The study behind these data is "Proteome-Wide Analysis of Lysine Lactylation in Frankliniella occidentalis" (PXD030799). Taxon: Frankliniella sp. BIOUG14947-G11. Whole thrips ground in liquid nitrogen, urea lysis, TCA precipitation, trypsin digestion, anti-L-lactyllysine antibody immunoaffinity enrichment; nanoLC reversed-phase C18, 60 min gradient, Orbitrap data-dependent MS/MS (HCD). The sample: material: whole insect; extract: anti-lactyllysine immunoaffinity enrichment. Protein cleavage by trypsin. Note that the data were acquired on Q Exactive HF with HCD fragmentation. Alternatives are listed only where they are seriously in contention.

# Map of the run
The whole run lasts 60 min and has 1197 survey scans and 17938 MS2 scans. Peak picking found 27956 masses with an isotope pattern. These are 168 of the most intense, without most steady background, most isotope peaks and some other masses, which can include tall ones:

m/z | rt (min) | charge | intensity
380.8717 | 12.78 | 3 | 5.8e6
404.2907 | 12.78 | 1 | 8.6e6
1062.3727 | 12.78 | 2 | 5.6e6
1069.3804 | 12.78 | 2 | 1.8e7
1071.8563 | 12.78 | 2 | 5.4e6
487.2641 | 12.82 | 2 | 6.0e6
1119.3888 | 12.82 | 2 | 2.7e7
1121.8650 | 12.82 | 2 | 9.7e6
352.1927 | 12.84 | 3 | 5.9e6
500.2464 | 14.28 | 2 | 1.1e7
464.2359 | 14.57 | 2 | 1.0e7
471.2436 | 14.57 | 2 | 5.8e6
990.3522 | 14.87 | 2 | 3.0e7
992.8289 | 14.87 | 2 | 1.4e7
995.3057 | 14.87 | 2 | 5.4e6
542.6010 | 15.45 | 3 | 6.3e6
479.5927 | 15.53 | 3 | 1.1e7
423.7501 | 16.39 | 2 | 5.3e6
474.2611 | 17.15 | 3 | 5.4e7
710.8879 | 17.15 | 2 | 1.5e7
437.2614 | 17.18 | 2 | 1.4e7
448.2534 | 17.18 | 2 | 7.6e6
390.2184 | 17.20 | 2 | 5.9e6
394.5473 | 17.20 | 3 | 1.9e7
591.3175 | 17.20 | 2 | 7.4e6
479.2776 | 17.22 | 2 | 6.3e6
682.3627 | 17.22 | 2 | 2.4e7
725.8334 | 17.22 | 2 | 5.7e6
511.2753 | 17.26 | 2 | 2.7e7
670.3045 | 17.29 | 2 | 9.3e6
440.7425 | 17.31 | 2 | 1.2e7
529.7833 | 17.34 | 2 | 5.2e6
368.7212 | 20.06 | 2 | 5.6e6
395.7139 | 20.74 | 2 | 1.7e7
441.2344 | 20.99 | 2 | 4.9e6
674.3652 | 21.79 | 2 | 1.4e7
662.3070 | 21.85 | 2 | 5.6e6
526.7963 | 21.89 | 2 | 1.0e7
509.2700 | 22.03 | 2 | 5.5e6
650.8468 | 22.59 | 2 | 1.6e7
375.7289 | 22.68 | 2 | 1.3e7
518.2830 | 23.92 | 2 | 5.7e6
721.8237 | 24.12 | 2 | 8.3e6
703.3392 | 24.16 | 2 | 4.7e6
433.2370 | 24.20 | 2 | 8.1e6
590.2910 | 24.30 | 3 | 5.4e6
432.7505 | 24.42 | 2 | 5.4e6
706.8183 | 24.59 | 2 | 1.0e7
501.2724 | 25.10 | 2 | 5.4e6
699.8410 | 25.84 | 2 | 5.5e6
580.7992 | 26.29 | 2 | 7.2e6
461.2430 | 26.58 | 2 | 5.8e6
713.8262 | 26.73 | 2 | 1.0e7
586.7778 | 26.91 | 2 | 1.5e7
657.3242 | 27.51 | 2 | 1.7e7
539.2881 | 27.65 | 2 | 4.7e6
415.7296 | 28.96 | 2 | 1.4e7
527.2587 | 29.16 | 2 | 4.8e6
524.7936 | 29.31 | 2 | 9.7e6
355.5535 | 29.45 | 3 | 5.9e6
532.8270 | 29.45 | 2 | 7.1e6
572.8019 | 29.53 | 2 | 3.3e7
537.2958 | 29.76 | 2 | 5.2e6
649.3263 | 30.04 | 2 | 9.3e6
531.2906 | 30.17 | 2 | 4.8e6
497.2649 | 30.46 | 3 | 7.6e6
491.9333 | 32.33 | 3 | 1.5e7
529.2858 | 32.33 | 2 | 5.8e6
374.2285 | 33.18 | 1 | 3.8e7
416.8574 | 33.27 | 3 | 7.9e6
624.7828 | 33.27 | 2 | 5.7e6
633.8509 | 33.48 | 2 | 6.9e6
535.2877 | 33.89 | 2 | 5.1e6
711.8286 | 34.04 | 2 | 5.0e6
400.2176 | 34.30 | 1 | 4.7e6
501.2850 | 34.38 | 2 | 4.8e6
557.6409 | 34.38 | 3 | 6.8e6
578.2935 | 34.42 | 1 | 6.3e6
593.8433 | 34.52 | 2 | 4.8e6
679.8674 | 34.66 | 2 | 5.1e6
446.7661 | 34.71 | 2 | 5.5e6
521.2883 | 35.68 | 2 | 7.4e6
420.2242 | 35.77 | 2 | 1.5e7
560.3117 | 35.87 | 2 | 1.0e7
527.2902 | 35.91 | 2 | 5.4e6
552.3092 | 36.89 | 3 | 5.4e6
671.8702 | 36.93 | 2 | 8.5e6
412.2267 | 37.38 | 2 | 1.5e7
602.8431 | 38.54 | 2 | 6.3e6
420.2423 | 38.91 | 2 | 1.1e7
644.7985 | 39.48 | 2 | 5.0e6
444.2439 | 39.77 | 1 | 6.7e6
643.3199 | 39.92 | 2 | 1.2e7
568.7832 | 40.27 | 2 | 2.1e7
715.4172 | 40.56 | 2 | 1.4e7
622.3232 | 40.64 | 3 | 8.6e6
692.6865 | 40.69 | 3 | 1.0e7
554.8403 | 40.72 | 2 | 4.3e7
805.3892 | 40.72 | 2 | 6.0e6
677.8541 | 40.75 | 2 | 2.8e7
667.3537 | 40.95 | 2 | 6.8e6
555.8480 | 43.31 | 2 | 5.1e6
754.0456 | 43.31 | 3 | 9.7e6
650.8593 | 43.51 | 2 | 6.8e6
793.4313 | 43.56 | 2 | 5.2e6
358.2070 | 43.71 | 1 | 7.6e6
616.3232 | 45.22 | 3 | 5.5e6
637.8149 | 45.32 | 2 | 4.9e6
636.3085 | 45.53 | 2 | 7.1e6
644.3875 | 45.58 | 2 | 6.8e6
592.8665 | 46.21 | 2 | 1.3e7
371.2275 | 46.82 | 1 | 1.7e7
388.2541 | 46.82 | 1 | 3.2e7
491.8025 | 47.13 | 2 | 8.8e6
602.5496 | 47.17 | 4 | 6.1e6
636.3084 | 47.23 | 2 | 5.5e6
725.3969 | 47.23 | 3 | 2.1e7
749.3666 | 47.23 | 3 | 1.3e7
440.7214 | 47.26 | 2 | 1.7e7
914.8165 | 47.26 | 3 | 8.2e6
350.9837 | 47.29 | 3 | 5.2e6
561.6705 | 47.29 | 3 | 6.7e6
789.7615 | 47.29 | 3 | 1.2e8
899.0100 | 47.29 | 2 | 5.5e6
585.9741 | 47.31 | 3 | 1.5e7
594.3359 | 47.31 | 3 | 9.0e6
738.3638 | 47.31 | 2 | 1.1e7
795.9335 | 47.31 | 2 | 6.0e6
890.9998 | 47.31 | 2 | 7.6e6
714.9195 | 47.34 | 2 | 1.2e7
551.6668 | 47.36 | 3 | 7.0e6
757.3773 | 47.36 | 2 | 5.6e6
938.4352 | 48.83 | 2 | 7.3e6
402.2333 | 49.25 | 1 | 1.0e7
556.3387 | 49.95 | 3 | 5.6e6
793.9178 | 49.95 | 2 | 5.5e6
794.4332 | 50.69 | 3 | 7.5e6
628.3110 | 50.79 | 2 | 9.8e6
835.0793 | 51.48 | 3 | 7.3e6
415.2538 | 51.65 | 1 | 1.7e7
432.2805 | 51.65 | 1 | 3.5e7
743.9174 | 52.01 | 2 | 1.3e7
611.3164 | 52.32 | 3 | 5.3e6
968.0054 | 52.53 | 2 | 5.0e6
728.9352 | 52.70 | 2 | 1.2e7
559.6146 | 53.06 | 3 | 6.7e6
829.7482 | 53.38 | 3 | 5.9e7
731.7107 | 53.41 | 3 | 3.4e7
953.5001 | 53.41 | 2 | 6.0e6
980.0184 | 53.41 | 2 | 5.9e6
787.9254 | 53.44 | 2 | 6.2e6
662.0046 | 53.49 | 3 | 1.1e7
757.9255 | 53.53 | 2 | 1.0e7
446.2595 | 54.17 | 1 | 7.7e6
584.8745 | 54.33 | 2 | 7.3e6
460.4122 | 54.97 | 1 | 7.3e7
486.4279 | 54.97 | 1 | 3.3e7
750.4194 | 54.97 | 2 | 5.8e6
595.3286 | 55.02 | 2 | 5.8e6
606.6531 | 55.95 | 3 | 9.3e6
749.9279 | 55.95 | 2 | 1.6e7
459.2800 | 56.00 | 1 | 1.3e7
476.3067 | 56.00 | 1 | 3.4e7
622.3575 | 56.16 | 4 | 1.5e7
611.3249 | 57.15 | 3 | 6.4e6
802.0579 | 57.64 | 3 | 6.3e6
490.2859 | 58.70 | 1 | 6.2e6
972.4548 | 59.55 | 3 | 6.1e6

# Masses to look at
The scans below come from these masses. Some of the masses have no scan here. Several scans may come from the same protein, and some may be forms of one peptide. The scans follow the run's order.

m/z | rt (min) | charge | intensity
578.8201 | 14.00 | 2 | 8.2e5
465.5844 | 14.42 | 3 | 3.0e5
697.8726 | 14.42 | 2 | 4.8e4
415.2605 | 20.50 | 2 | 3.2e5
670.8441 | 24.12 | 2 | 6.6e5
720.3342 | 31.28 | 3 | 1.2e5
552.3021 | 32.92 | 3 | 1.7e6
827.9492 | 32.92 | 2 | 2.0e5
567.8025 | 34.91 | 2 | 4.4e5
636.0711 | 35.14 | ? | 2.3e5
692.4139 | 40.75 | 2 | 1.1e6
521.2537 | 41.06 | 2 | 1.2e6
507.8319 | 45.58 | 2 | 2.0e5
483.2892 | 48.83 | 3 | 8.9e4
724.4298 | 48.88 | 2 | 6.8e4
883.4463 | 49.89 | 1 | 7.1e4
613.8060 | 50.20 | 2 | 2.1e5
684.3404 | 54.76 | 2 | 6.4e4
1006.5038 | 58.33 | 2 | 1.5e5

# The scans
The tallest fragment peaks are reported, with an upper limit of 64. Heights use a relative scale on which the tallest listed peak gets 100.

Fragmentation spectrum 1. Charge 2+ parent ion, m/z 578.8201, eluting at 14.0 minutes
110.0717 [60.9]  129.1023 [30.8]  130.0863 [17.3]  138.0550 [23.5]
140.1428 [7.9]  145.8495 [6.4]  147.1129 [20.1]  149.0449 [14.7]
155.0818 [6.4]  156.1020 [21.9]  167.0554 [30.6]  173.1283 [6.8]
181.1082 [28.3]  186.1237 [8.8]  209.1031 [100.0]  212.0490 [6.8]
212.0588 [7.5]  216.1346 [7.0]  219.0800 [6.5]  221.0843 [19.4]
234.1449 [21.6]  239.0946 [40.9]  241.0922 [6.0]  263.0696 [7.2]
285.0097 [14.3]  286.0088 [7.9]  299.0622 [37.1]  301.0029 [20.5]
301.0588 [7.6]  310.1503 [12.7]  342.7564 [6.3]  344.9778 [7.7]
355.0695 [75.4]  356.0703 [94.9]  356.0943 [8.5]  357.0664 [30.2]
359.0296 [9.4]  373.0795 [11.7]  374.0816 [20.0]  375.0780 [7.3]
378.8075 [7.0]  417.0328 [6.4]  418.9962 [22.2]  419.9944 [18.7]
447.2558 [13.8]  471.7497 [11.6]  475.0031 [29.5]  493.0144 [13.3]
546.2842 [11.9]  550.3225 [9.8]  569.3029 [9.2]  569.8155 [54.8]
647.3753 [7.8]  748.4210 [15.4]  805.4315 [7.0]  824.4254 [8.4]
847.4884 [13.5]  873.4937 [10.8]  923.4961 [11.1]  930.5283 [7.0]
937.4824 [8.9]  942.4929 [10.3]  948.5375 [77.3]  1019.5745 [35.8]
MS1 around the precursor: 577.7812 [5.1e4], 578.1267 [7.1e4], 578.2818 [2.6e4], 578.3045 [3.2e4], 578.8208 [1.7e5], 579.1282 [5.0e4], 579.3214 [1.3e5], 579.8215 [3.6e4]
Possible sequences:
1. HATVTK[+72.0211]GGVSK (0.90)
Source protein: Malate dehydrogenase, cytoplasmic (LOC113214741, A0A6J1TGN1, Frankliniella occidentalis)
Identified fragments: 110.0717 -> imm. H, 129.1023 -> y1-18, 130.0863 -> y1-17, 147.1129 -> y1, 181.1082 -> a2, 209.1031 -> b2, 216.1346 -> y2-18, 234.1449 -> y2, 310.1503 -> b3, 447.2558 -> y5, 569.8155 -> precursor-18^2+, 647.3753 -> y6, 748.4210 -> y7, 824.4254 -> b8, 847.4884 -> y8, 923.4961 -> b9, 930.5283 -> y9-18, 948.5375 -> y9, 1019.5745 -> y10

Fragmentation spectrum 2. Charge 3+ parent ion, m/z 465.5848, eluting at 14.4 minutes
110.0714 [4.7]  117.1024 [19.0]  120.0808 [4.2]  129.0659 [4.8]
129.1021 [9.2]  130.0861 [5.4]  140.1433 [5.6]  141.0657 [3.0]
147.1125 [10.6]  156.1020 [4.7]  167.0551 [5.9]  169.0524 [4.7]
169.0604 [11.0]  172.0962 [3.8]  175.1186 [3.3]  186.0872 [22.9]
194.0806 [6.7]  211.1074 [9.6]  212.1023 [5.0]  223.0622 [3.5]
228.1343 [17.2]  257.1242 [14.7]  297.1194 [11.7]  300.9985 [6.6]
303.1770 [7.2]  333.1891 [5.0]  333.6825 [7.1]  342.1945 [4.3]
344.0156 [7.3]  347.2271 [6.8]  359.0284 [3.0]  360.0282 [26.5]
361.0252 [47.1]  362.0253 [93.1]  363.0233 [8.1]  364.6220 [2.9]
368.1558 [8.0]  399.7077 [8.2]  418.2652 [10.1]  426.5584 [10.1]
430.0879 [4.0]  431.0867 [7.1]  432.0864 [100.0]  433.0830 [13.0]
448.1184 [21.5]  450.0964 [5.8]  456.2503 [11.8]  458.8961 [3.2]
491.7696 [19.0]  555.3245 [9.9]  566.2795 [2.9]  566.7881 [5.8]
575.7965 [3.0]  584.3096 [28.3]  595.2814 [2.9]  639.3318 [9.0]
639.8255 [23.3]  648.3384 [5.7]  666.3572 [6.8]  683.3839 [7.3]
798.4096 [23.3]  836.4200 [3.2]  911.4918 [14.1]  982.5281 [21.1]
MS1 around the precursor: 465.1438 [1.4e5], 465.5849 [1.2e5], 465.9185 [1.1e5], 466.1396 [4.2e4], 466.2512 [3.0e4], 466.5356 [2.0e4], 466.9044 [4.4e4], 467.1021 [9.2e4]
Possible sequences:
1. VQGQALDQHAK[+72.0211]K (0.90)
Source protein: Malate dehydrogenase, cytoplasmic (LOC113214741, A0A6J1TGN1, Frankliniella occidentalis)
Identified fragments: 110.0714 -> imm. H, 129.1021 -> y1-18, 130.0861 -> y1-17, 147.1125 -> y1, 211.1074 -> b2-17, 228.1343 -> b2, 257.1242 -> internal GQA, 333.6825 -> y5-17^2+, 342.1945 -> y5^2+, 347.2271 -> y2, 399.7077 -> y6^2+, 418.2652 -> y3, 456.2503 -> y7^2+, 491.7696 -> y8^2+, 555.3245 -> y4, 575.7965 -> y10-17^2+, 584.3096 -> y10^2+, 639.3318 -> y11-18^2+, 639.8255 -> y11-17^2+, 648.3384 -> y11^2+, 666.3572 -> y5-17, 683.3839 -> y5, 798.4096 -> y6, 911.4918 -> y7, 982.5281 -> y8

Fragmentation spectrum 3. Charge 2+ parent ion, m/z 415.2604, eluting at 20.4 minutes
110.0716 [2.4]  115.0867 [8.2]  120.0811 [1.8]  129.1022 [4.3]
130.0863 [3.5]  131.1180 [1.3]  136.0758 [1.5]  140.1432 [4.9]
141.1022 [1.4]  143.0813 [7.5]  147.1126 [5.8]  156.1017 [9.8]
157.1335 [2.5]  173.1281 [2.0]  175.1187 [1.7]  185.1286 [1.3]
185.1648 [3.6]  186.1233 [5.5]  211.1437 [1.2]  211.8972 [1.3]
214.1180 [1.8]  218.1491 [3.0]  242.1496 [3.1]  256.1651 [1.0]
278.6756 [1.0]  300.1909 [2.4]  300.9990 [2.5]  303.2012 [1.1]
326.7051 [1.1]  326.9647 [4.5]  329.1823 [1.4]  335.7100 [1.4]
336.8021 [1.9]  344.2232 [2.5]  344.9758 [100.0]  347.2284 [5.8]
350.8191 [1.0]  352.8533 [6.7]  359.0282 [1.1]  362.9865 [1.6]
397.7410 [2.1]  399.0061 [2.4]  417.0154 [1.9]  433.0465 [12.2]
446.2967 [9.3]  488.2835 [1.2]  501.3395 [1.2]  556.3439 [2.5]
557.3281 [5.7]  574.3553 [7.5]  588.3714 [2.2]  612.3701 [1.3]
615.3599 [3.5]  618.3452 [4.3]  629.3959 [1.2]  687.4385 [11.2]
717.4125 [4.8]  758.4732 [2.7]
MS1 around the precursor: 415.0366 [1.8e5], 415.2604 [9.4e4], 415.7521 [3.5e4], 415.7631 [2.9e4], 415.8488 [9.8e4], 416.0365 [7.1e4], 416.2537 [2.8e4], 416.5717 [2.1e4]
Possible sequences:
1. K[+72.0211]QVALAK (0.40)
2. AALLSLNK (0.20)
More than one peptide fits the precursor and some of the fragments.
Source protein: Aromatic-L-amino-acid decarboxylase (LOC113215761, A0A9C6XBA5, Frankliniella occidentalis), if the peptide is right
Identified fragments for the first candidate: 129.1022 -> y1-18, 130.0863 -> y1-17, 147.1126 -> y1, 173.1281 -> a1, 218.1491 -> y2, 329.1823 -> b2, 501.3395 -> y5, 612.3701 -> b5, 629.3959 -> y6

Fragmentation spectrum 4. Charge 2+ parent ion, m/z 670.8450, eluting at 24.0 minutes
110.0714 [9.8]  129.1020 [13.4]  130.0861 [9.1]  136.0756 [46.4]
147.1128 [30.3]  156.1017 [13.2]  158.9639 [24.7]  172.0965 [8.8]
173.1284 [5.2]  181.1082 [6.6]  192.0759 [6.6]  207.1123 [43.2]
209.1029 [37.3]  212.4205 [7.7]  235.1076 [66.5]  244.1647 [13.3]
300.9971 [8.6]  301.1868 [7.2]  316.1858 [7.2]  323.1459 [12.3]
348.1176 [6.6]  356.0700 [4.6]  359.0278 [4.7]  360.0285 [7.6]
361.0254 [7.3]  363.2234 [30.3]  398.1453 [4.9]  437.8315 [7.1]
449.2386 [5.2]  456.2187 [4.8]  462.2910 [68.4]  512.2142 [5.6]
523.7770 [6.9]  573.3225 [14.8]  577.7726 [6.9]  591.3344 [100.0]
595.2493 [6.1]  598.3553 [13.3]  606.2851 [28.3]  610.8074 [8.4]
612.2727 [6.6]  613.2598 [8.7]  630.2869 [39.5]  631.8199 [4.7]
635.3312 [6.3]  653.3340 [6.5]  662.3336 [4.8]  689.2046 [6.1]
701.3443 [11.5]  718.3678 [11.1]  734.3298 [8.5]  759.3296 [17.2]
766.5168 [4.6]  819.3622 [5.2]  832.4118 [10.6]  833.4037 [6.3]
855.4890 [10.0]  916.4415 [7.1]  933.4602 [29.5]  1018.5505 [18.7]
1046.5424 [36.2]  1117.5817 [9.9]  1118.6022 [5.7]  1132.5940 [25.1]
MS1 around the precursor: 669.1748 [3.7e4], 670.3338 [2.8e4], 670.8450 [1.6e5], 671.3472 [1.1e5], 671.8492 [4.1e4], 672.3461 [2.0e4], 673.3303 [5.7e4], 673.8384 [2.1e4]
Possible sequences:
1. AHNYGK[+72.0211]PSIGPK (0.85)
Source protein: Transgelin (LOC113216975, A0A9C6XW01, Frankliniella occidentalis)
Identified fragments: 110.0714 -> imm. H, 129.1020 -> y1-18, 130.0861 -> y1-17, 136.0756 -> imm. Y, 147.1128 -> y1, 181.1082 -> a2, 209.1029 -> b2, 244.1647 -> y2, 301.1868 -> y3, 323.1459 -> b3, 598.3553 -> y6, 635.3312 -> y11^2+, 662.3336 -> precursor-17^2+, 855.4890 -> y8, 1018.5505 -> y9, 1132.5940 -> y10

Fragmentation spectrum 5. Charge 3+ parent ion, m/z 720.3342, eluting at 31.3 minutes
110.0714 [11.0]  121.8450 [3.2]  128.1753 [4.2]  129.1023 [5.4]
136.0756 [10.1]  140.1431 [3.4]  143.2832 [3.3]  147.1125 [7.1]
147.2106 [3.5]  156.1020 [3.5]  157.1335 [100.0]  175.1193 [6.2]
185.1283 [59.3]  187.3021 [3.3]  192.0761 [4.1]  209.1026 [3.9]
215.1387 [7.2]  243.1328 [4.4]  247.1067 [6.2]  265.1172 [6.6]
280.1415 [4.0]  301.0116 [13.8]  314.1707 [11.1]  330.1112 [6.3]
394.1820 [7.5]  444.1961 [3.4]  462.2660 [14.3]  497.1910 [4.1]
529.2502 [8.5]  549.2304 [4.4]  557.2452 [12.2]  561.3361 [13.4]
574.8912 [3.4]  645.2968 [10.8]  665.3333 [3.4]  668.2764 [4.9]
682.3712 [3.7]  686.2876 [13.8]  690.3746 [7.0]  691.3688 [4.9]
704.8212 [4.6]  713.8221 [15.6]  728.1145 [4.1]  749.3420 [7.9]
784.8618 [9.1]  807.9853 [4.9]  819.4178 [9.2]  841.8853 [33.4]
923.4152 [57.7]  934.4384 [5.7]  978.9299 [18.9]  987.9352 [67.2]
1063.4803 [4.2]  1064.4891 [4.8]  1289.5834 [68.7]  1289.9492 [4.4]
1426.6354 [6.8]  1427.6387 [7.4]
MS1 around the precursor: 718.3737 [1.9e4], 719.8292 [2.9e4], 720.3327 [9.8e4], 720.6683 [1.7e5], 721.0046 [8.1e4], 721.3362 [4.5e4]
Possible sequences:
1. ALEYNAAHPEEDEEVSK[+72.0211]R (0.80)
Source protein: Larval cuticle protein 65Ag1-like (LOC113204976, A0A6J1S563, Frankliniella occidentalis), if the peptide is right
Identified fragments: 110.0714 -> imm. H, 136.0756 -> imm. Y, 157.1335 -> a2, 175.1193 -> y1, 185.1283 -> b2, 209.1026 -> internal AH, 215.1387 -> internal LE-28, 243.1328 -> internal LE, 280.1415 -> internal AAH, 314.1707 -> b3, 394.1820 -> internal NAAH, 462.2660 -> y3, 561.3361 -> y4, 645.2968 -> y10^2+, 690.3746 -> y5, 704.8212 -> y11-18^2+, 713.8221 -> y11^2+, 749.3420 -> y12^2+, 784.8618 -> y13^2+, 819.4178 -> y6, 841.8853 -> y14^2+, 923.4152 -> y15^2+, 934.4384 -> y7, 978.9299 -> y16-18^2+, 987.9352 -> y16^2+, 1063.4803 -> y8, 1064.4891 -> y8 13C, 1289.5834 -> y10, 1426.6354 -> y11, 1427.6387 -> y11 13C

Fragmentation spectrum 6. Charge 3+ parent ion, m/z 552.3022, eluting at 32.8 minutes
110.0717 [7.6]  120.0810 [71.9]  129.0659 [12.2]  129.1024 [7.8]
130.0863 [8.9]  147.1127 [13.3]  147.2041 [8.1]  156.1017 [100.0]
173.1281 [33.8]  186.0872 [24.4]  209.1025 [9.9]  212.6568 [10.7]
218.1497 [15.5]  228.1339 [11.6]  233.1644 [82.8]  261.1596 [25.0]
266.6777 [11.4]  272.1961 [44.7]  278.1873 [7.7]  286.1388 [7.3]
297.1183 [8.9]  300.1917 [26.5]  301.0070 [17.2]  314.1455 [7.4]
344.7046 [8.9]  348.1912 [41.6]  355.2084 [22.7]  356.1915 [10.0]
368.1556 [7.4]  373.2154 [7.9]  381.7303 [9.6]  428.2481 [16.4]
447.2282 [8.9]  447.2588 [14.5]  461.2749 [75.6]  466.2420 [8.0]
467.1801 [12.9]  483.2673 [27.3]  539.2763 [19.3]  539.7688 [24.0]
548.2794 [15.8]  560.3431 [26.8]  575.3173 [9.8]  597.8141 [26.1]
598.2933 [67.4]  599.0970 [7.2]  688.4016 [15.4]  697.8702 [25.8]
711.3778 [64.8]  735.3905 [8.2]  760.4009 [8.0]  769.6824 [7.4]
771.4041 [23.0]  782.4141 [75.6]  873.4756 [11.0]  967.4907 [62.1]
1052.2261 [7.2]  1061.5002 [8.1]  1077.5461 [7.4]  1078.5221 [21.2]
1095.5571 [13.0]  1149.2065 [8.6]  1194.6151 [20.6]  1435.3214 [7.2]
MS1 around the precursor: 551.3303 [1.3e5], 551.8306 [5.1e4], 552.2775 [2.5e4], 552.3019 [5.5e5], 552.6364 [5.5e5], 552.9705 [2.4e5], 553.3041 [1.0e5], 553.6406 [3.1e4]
Possible sequences:
1. IFK[+72.0211]VQGQALDQHAK (0.90)
Source protein: Malate dehydrogenase, cytoplasmic (LOC113214741, A0A6J1TGN1, Frankliniella occidentalis)
Identified fragments: 110.0717 -> imm. H, 120.0810 -> imm. F, 129.1024 -> y1-18, 130.0863 -> y1-17, 147.1127 -> y1, 186.0872 -> internal QG, 209.1025 -> internal HA, 218.1497 -> y2, 228.1339 -> internal VQ, 233.1644 -> a2, 261.1596 -> b2, 272.1961 -> internal K[+72.0211]V-28, 300.1917 -> internal K[+72.0211]V, 314.1455 -> internal QGQ, 344.7046 -> b5^2+, 348.1912 -> internal FK[+72.0211], 355.2084 -> y3, 356.1915 -> y6^2+, 373.2154 -> b6^2+, 428.2481 -> internal K[+72.0211]VQ, 447.2282 -> y8-17^2+, 447.2588 -> internal FK[+72.0211]V, 461.2749 -> b3, 466.2420 -> y4-17, 483.2673 -> y4, 539.2763 -> y10-18^2+, 539.7688 -> y10-17^2+, 548.2794 -> y10^2+, 560.3431 -> b4, 575.3173 -> internal FK[+72.0211]VQ, 597.8141 -> y11^2+, 598.2933 -> y5, 688.4016 -> b5, 697.8702 -> y12^2+, 711.3778 -> y6, 771.4041 -> y13^2+, 782.4141 -> y7, 873.4756 -> b7, 967.4907 -> y9, 1077.5461 -> y10-18, 1078.5221 -> y10-17, 1095.5571 -> y10, 1194.6151 -> y11

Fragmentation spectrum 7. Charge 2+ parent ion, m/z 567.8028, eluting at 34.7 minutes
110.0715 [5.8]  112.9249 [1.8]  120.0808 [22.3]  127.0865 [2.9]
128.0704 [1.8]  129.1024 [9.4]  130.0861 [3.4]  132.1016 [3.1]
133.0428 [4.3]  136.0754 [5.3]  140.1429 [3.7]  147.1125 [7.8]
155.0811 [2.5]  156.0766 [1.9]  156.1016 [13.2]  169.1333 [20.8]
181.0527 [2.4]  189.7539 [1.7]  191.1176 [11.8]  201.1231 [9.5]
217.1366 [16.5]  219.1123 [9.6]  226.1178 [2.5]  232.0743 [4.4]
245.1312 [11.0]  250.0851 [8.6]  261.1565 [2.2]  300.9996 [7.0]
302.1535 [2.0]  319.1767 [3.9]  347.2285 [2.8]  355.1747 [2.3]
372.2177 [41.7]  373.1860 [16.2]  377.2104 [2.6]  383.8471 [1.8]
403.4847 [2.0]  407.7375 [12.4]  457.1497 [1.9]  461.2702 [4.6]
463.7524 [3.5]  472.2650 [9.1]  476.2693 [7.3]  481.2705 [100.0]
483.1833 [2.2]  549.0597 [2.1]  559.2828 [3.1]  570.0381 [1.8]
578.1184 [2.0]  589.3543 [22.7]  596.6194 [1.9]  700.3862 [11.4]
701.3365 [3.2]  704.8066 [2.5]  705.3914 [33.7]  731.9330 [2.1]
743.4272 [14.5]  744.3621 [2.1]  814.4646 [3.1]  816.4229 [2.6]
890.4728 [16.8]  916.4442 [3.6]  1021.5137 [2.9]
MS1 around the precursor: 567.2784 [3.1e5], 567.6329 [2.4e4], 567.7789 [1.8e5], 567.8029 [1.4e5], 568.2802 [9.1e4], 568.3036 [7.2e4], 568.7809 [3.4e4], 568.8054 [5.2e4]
Possible sequences:
1. LMGQPFNK[+72.0211]K (0.90)
Source protein: Troponin C isoform X2 (LOC113215128, A0A6J1TFH6, Frankliniella occidentalis)
Identified fragments: 120.0808 -> imm. F, 129.1024 -> y1-18, 130.0861 -> y1-17, 147.1125 -> y1, 217.1366 -> a2, 245.1312 -> b2, 302.1535 -> b3, 347.2285 -> y2, 373.1860 -> internal QPF, 461.2702 -> y3, 559.2828 -> precursor-17^2+, 705.3914 -> y5, 816.4229 -> y6-17, 890.4728 -> y7, 1021.5137 -> y8

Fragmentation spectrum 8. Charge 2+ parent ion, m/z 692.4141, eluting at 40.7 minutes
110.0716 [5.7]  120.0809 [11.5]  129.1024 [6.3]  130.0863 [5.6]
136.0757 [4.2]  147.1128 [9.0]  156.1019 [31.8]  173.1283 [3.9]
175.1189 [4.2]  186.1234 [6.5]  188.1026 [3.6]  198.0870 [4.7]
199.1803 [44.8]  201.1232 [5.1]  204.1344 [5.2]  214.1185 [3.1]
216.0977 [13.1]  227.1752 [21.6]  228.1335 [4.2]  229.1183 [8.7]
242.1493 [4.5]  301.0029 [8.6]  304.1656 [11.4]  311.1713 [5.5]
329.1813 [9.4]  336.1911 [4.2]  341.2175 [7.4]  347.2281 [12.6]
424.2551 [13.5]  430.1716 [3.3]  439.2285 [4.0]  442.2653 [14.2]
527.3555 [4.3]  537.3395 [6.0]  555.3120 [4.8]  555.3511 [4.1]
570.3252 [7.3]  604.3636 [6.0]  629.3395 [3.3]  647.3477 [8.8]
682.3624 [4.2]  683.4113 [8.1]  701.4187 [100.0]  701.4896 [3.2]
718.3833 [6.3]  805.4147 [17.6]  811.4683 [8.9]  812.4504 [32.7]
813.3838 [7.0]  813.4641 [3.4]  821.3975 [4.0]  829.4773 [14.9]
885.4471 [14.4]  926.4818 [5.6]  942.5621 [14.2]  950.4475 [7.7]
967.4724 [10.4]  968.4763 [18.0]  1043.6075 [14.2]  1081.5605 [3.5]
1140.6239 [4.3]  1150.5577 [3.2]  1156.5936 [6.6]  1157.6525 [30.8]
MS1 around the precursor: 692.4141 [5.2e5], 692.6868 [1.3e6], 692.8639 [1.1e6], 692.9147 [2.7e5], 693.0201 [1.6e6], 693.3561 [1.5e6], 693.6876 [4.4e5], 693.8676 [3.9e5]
Possible sequences:
1. LINTLQPGSIK[+72.0211]K (0.90)
Source protein: Transgelin (LOC113216975, A0A9C6XW01, Frankliniella occidentalis)
Identified fragments: 129.1024 -> y1-18, 130.0863 -> y1-17, 147.1128 -> y1, 173.1283 -> internal SI-28, 188.1026 -> internal NT-28, 198.0870 -> internal NT-18, 199.1803 -> a2, 201.1232 -> internal SI, 216.0977 -> internal NT, 227.1752 -> b2, 228.1335 -> internal IN, 242.1493 -> internal LQ, 311.1713 -> internal INT-18, 329.1813 -> internal INT, 341.2175 -> b3, 347.2281 -> y2, 424.2551 -> b4-18, 442.2653 -> b4, 527.3555 -> a5, 537.3395 -> b5-18, 555.3120 -> internal PGSIK[+72.0211], 555.3511 -> b5, 570.3252 -> y10-18^2+, 604.3636 -> y5, 683.4113 -> b6, 701.4187 -> y6, 811.4683 -> y7-18, 812.4504 -> y7-17, 829.4773 -> y7, 942.5621 -> y8, 1043.6075 -> y9, 1140.6239 -> y10-17, 1157.6525 -> y10

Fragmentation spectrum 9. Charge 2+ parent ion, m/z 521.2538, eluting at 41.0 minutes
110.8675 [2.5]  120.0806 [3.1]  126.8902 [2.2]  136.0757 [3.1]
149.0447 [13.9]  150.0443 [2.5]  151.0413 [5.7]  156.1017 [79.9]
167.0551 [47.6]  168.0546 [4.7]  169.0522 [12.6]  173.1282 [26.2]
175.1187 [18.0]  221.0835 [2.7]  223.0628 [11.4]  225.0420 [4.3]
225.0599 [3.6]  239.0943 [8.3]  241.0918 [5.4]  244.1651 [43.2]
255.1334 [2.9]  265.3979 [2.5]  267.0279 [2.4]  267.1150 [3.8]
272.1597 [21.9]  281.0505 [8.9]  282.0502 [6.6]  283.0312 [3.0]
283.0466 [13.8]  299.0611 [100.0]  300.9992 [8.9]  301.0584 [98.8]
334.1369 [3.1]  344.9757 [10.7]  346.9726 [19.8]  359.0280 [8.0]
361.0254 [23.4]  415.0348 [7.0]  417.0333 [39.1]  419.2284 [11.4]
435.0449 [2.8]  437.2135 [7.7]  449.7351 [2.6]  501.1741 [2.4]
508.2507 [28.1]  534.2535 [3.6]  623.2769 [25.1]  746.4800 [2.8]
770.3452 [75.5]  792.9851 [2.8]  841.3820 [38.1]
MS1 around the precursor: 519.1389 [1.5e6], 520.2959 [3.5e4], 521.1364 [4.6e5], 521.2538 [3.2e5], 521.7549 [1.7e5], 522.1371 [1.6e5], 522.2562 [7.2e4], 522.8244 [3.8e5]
Possible sequences:
1. K[+72.0211]AFDAFDR (0.90)
Source protein: Troponin C isoform X2 (LOC113215128, A0A6J1TFH6, Frankliniella occidentalis)
Identified fragments: 120.0806 -> imm. F, 173.1282 -> a1, 175.1187 -> y1, 244.1651 -> a2, 255.1334 -> b2-17, 272.1597 -> b2, 334.1369 -> internal AFD, 419.2284 -> b3, 437.2135 -> y3, 508.2507 -> y4, 534.2535 -> b4, 623.2769 -> y5, 770.3452 -> y6, 841.3820 -> y7

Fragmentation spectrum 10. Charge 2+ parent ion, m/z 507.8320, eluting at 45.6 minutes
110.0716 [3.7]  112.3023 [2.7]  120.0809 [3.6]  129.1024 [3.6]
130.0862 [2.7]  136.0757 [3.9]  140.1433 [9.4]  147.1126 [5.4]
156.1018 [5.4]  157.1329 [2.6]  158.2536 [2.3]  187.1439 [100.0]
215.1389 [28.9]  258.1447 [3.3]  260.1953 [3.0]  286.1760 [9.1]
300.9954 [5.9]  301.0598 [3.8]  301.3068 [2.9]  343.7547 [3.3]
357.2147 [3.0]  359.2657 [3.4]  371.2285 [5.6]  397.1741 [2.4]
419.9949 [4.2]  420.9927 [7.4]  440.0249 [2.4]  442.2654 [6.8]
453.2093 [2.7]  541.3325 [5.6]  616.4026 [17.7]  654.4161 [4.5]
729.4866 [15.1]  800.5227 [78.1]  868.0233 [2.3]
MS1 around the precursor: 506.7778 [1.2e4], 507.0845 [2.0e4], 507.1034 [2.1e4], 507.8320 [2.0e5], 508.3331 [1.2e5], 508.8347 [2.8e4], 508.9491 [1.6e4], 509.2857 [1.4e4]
Possible sequences:
1. TIAIGK[+72.0211]VLK (0.90)
Source protein: Eukaryotic peptide chain release factor GTP-binding subunit ERF3A isoform X1 (LOC113204880, A0A6J1S495, Frankliniella occidentalis)
Identified fragments: 129.1024 -> y1-18, 130.0862 -> y1-17, 147.1126 -> y1, 187.1439 -> a2, 215.1389 -> b2, 258.1447 -> internal GK[+72.0211], 260.1953 -> y2, 286.1760 -> b3, 357.2147 -> internal GK[+72.0211]V, 359.2657 -> y3, 371.2285 -> internal IGK[+72.0211], 442.2654 -> internal AIGK[+72.0211], 616.4026 -> y5, 729.4866 -> y6, 800.5227 -> y7

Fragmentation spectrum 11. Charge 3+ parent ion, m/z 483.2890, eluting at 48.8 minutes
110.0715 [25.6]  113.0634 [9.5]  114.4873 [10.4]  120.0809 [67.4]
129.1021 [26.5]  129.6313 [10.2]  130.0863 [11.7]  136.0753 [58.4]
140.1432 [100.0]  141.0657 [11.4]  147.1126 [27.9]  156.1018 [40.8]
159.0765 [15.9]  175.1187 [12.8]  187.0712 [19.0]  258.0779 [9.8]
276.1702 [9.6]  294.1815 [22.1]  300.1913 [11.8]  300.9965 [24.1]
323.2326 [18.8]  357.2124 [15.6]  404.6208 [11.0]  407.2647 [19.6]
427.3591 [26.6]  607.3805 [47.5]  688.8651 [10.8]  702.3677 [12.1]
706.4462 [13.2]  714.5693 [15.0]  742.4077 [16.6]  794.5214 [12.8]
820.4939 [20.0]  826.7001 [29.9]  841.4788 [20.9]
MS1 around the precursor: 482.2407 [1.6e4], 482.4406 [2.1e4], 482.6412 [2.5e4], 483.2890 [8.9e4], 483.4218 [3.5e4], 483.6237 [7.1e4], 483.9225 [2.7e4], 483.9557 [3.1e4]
Possible sequences:
1. KDLLSANVK[+72.0211]IFK (0.90)
Source protein: Malate dehydrogenase, cytoplasmic (LOC113214741, A0A6J1TGN1, Frankliniella occidentalis)
Identified fragments: 120.0809 -> imm. F, 129.1021 -> y1-18, 130.0863 -> y1-17, 147.1126 -> y1, 276.1702 -> y2-18, 294.1815 -> y2, 357.2124 -> b3, 407.2647 -> y3, 607.3805 -> y4, 706.4462 -> y5, 742.4077 -> b7, 820.4939 -> y6, 841.4788 -> b8

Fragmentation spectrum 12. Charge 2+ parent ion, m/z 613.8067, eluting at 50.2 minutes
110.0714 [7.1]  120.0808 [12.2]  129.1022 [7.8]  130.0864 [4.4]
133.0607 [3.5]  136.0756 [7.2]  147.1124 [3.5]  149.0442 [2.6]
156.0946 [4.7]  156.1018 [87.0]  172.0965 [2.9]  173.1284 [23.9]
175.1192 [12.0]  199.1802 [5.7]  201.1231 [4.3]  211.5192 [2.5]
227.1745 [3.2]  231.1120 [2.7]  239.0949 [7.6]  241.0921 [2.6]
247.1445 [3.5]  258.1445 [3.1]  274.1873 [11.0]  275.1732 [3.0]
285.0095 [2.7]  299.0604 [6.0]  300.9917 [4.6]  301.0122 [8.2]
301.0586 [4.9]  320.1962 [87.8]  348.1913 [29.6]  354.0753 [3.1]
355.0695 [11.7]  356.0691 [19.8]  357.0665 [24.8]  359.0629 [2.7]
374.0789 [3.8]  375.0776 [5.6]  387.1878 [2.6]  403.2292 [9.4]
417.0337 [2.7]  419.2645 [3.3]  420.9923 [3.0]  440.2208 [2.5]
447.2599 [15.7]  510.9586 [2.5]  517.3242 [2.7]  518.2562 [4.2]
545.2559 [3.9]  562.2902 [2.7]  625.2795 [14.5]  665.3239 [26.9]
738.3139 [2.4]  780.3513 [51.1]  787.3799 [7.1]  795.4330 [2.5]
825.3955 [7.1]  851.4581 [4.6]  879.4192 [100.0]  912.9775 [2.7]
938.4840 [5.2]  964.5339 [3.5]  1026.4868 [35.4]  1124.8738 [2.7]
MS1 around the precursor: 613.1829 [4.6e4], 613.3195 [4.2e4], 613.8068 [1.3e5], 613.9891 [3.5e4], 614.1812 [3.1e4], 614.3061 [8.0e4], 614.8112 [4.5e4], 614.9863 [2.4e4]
Possible sequences:
1. K[+72.0211]FVDFDEVR (0.90)
Source protein: Dynamin (LOC113205132, A0A6J1SCP7, Frankliniella occidentalis)
Identified fragments: 120.0808 -> imm. F, 173.1284 -> a1, 175.1192 -> y1, 247.1445 -> internal FV, 274.1873 -> y2, 320.1962 -> a2, 348.1913 -> b2, 403.2292 -> y3, 419.2645 -> a3, 447.2599 -> b3, 518.2562 -> y4, 545.2559 -> b4-17, 562.2902 -> b4, 665.3239 -> y5, 780.3513 -> y6, 879.4192 -> y7, 1026.4868 -> y8

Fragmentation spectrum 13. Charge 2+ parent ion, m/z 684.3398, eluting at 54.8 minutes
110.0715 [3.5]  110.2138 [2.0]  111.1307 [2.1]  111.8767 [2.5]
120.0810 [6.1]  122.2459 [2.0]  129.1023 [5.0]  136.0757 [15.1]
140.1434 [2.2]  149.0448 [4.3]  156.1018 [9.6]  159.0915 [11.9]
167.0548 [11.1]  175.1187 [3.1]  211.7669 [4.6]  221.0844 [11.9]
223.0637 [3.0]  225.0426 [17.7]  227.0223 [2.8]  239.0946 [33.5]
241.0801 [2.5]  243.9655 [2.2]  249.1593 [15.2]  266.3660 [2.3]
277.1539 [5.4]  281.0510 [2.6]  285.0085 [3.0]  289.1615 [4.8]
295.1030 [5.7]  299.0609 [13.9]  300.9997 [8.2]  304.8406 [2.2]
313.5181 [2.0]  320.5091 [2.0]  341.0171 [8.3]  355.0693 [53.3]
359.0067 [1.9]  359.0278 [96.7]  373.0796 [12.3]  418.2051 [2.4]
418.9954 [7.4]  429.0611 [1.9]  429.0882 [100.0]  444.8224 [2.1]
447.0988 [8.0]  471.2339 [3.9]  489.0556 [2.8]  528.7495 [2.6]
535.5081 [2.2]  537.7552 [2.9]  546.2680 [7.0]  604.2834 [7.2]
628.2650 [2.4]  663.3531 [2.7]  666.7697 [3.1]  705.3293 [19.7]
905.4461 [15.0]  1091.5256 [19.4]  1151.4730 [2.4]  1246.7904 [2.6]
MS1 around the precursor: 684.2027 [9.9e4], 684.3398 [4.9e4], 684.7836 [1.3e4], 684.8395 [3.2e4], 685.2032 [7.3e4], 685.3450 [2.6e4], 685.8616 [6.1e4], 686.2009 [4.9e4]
Possible sequences:
1. YLWK[+72.0211]TWEGGR (0.90)
Source protein: Innexin (LOC113208877, A0A6J1SMB9, Frankliniella occidentalis)
Identified fragments: 136.0757 -> imm. Y, 159.0915 -> imm. W, 175.1187 -> y1, 249.1593 -> a2, 277.1539 -> b2, 289.1615 -> y3, 418.2051 -> y4, 537.7552 -> y8-17^2+, 546.2680 -> y8^2+, 604.2834 -> y5, 663.3531 -> b4, 705.3293 -> y6, 905.4461 -> y7, 1091.5256 -> y8

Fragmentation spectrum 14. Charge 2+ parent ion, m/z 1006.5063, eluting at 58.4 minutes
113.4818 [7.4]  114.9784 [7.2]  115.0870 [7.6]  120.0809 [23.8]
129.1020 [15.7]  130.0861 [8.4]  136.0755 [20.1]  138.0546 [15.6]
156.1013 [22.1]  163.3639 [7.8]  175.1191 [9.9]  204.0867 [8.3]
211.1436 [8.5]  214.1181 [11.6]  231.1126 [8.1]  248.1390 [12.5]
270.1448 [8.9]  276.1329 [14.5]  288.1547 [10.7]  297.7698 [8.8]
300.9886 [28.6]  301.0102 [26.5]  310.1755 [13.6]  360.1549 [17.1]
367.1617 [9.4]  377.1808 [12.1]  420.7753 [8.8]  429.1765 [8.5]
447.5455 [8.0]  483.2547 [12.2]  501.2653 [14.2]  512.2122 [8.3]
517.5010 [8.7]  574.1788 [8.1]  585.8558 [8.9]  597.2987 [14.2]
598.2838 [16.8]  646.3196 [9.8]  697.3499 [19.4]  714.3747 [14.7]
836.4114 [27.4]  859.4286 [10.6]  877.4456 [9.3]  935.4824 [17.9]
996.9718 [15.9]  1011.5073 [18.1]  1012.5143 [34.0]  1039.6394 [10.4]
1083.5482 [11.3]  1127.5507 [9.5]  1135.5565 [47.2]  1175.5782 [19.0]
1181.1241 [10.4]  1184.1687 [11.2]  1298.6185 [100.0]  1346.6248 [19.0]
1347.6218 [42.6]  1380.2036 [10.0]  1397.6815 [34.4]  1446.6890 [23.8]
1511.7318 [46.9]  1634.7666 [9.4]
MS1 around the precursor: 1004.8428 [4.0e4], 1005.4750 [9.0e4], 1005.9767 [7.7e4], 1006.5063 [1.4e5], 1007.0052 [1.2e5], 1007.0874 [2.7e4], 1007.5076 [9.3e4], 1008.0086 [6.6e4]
Possible sequences:
1. GGVSK[+72.0211]NVYEAVNDEAFLK (0.40)
Source protein: Malate dehydrogenase, cytoplasmic (LOC113214741, A0A6J1TGN1, Frankliniella occidentalis), if the peptide is right
Identified fragments: 120.0809 -> imm. F, 129.1020 -> y1-18, 130.0861 -> y1-17, 136.0755 -> imm. Y, 214.1181 -> b3, 270.1448 -> internal SK[+72.0211]-18, 288.1547 -> internal SK[+72.0211], 377.1808 -> internal NVY, 483.2547 -> b5-18, 501.2653 -> b5, 597.2987 -> b6-18, 598.2838 -> b6-17, 697.3499 -> b7-17, 714.3747 -> b7, 836.4114 -> y7, 859.4286 -> b8-18, 877.4456 -> b8, 935.4824 -> y8, 1135.5565 -> y10, 1298.6185 -> y11, 1397.6815 -> y12, 1511.7318 -> y13

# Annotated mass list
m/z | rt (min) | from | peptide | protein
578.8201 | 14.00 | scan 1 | HATVTK[+72.0211]GGVSK | Malate dehydrogenase, cytoplasmic (A0A6J1TGN1)
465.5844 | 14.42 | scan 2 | VQGQALDQHAK[+72.0211]K | Malate dehydrogenase, cytoplasmic (A0A6J1TGN1)
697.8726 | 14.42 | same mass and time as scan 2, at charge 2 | VQGQALDQHAK[+72.0211]K | Malate dehydrogenase, cytoplasmic (A0A6J1TGN1)
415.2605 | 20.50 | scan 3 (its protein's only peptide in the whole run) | K[+72.0211]QVALAK (only a guess) | Aromatic-L-amino-acid decarboxylase (A0A9C6XBA5), if the peptide is right (rests on one peptide)
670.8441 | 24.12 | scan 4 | AHNYGK[+72.0211]PSIGPK | Transgelin (A0A9C6XW01)
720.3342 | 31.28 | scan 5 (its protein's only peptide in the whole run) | ALEYNAAHPEEDEEVSK[+72.0211]R (uncertain) | Larval cuticle protein 65Ag1-like (A0A6J1S563), if the peptide is right (rests on one peptide)
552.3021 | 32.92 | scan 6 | IFK[+72.0211]VQGQALDQHAK | Malate dehydrogenase, cytoplasmic (A0A6J1TGN1)
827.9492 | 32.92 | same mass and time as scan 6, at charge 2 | IFK[+72.0211]VQGQALDQHAK | Malate dehydrogenase, cytoplasmic (A0A6J1TGN1)
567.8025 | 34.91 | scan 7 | LMGQPFNK[+72.0211]K | Troponin C isoform X2 (A0A6J1TFH6)
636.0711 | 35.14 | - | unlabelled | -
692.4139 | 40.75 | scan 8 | LINTLQPGSIK[+72.0211]K | Transgelin (A0A9C6XW01)
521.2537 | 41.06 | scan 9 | K[+72.0211]AFDAFDR | Troponin C isoform X2 (A0A6J1TFH6)
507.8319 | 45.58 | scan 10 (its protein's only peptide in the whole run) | TIAIGK[+72.0211]VLK | Eukaryotic peptide chain release factor GTP-binding subunit ERF3A isoform X1 (A0A6J1S495) (rests on one peptide)
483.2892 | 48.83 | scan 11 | KDLLSANVK[+72.0211]IFK | Malate dehydrogenase, cytoplasmic (A0A6J1TGN1)
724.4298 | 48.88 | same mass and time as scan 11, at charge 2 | KDLLSANVK[+72.0211]IFK | Malate dehydrogenase, cytoplasmic (A0A6J1TGN1)
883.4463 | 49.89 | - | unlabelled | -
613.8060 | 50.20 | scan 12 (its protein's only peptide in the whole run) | K[+72.0211]FVDFDEVR | Dynamin (A0A6J1SCP7) (rests on one peptide)
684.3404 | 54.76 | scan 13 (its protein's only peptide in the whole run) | YLWK[+72.0211]TWEGGR | Innexin (A0A6J1SMB9) (rests on one peptide)
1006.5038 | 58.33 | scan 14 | GGVSK[+72.0211]NVYEAVNDEAFLK (only a guess) | Malate dehydrogenase, cytoplasmic (A0A6J1TGN1), if the peptide is right

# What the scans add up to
- Scans 1, 2, 6 and 11: 4 peptides of Malate dehydrogenase, cytoplasmic (LOC113214741, A0A6J1TGN1, Frankliniella occidentalis). These scans cover residues 174-197 and 272-282 of its 407 residues. Scan 14 may belong here too.
- Scans 4 and 8: 2 peptides of Transgelin (LOC113216975, A0A9C6XW01, Frankliniella occidentalis). These scans cover residues 70-81 and 138-149 of its 193 residues.
- Scans 7 and 9: 2 peptides of Troponin C isoform X2 (LOC113215128, A0A6J1TFH6, Frankliniella occidentalis). These scans cover residues 14-21 and 38-46 of its 152 residues.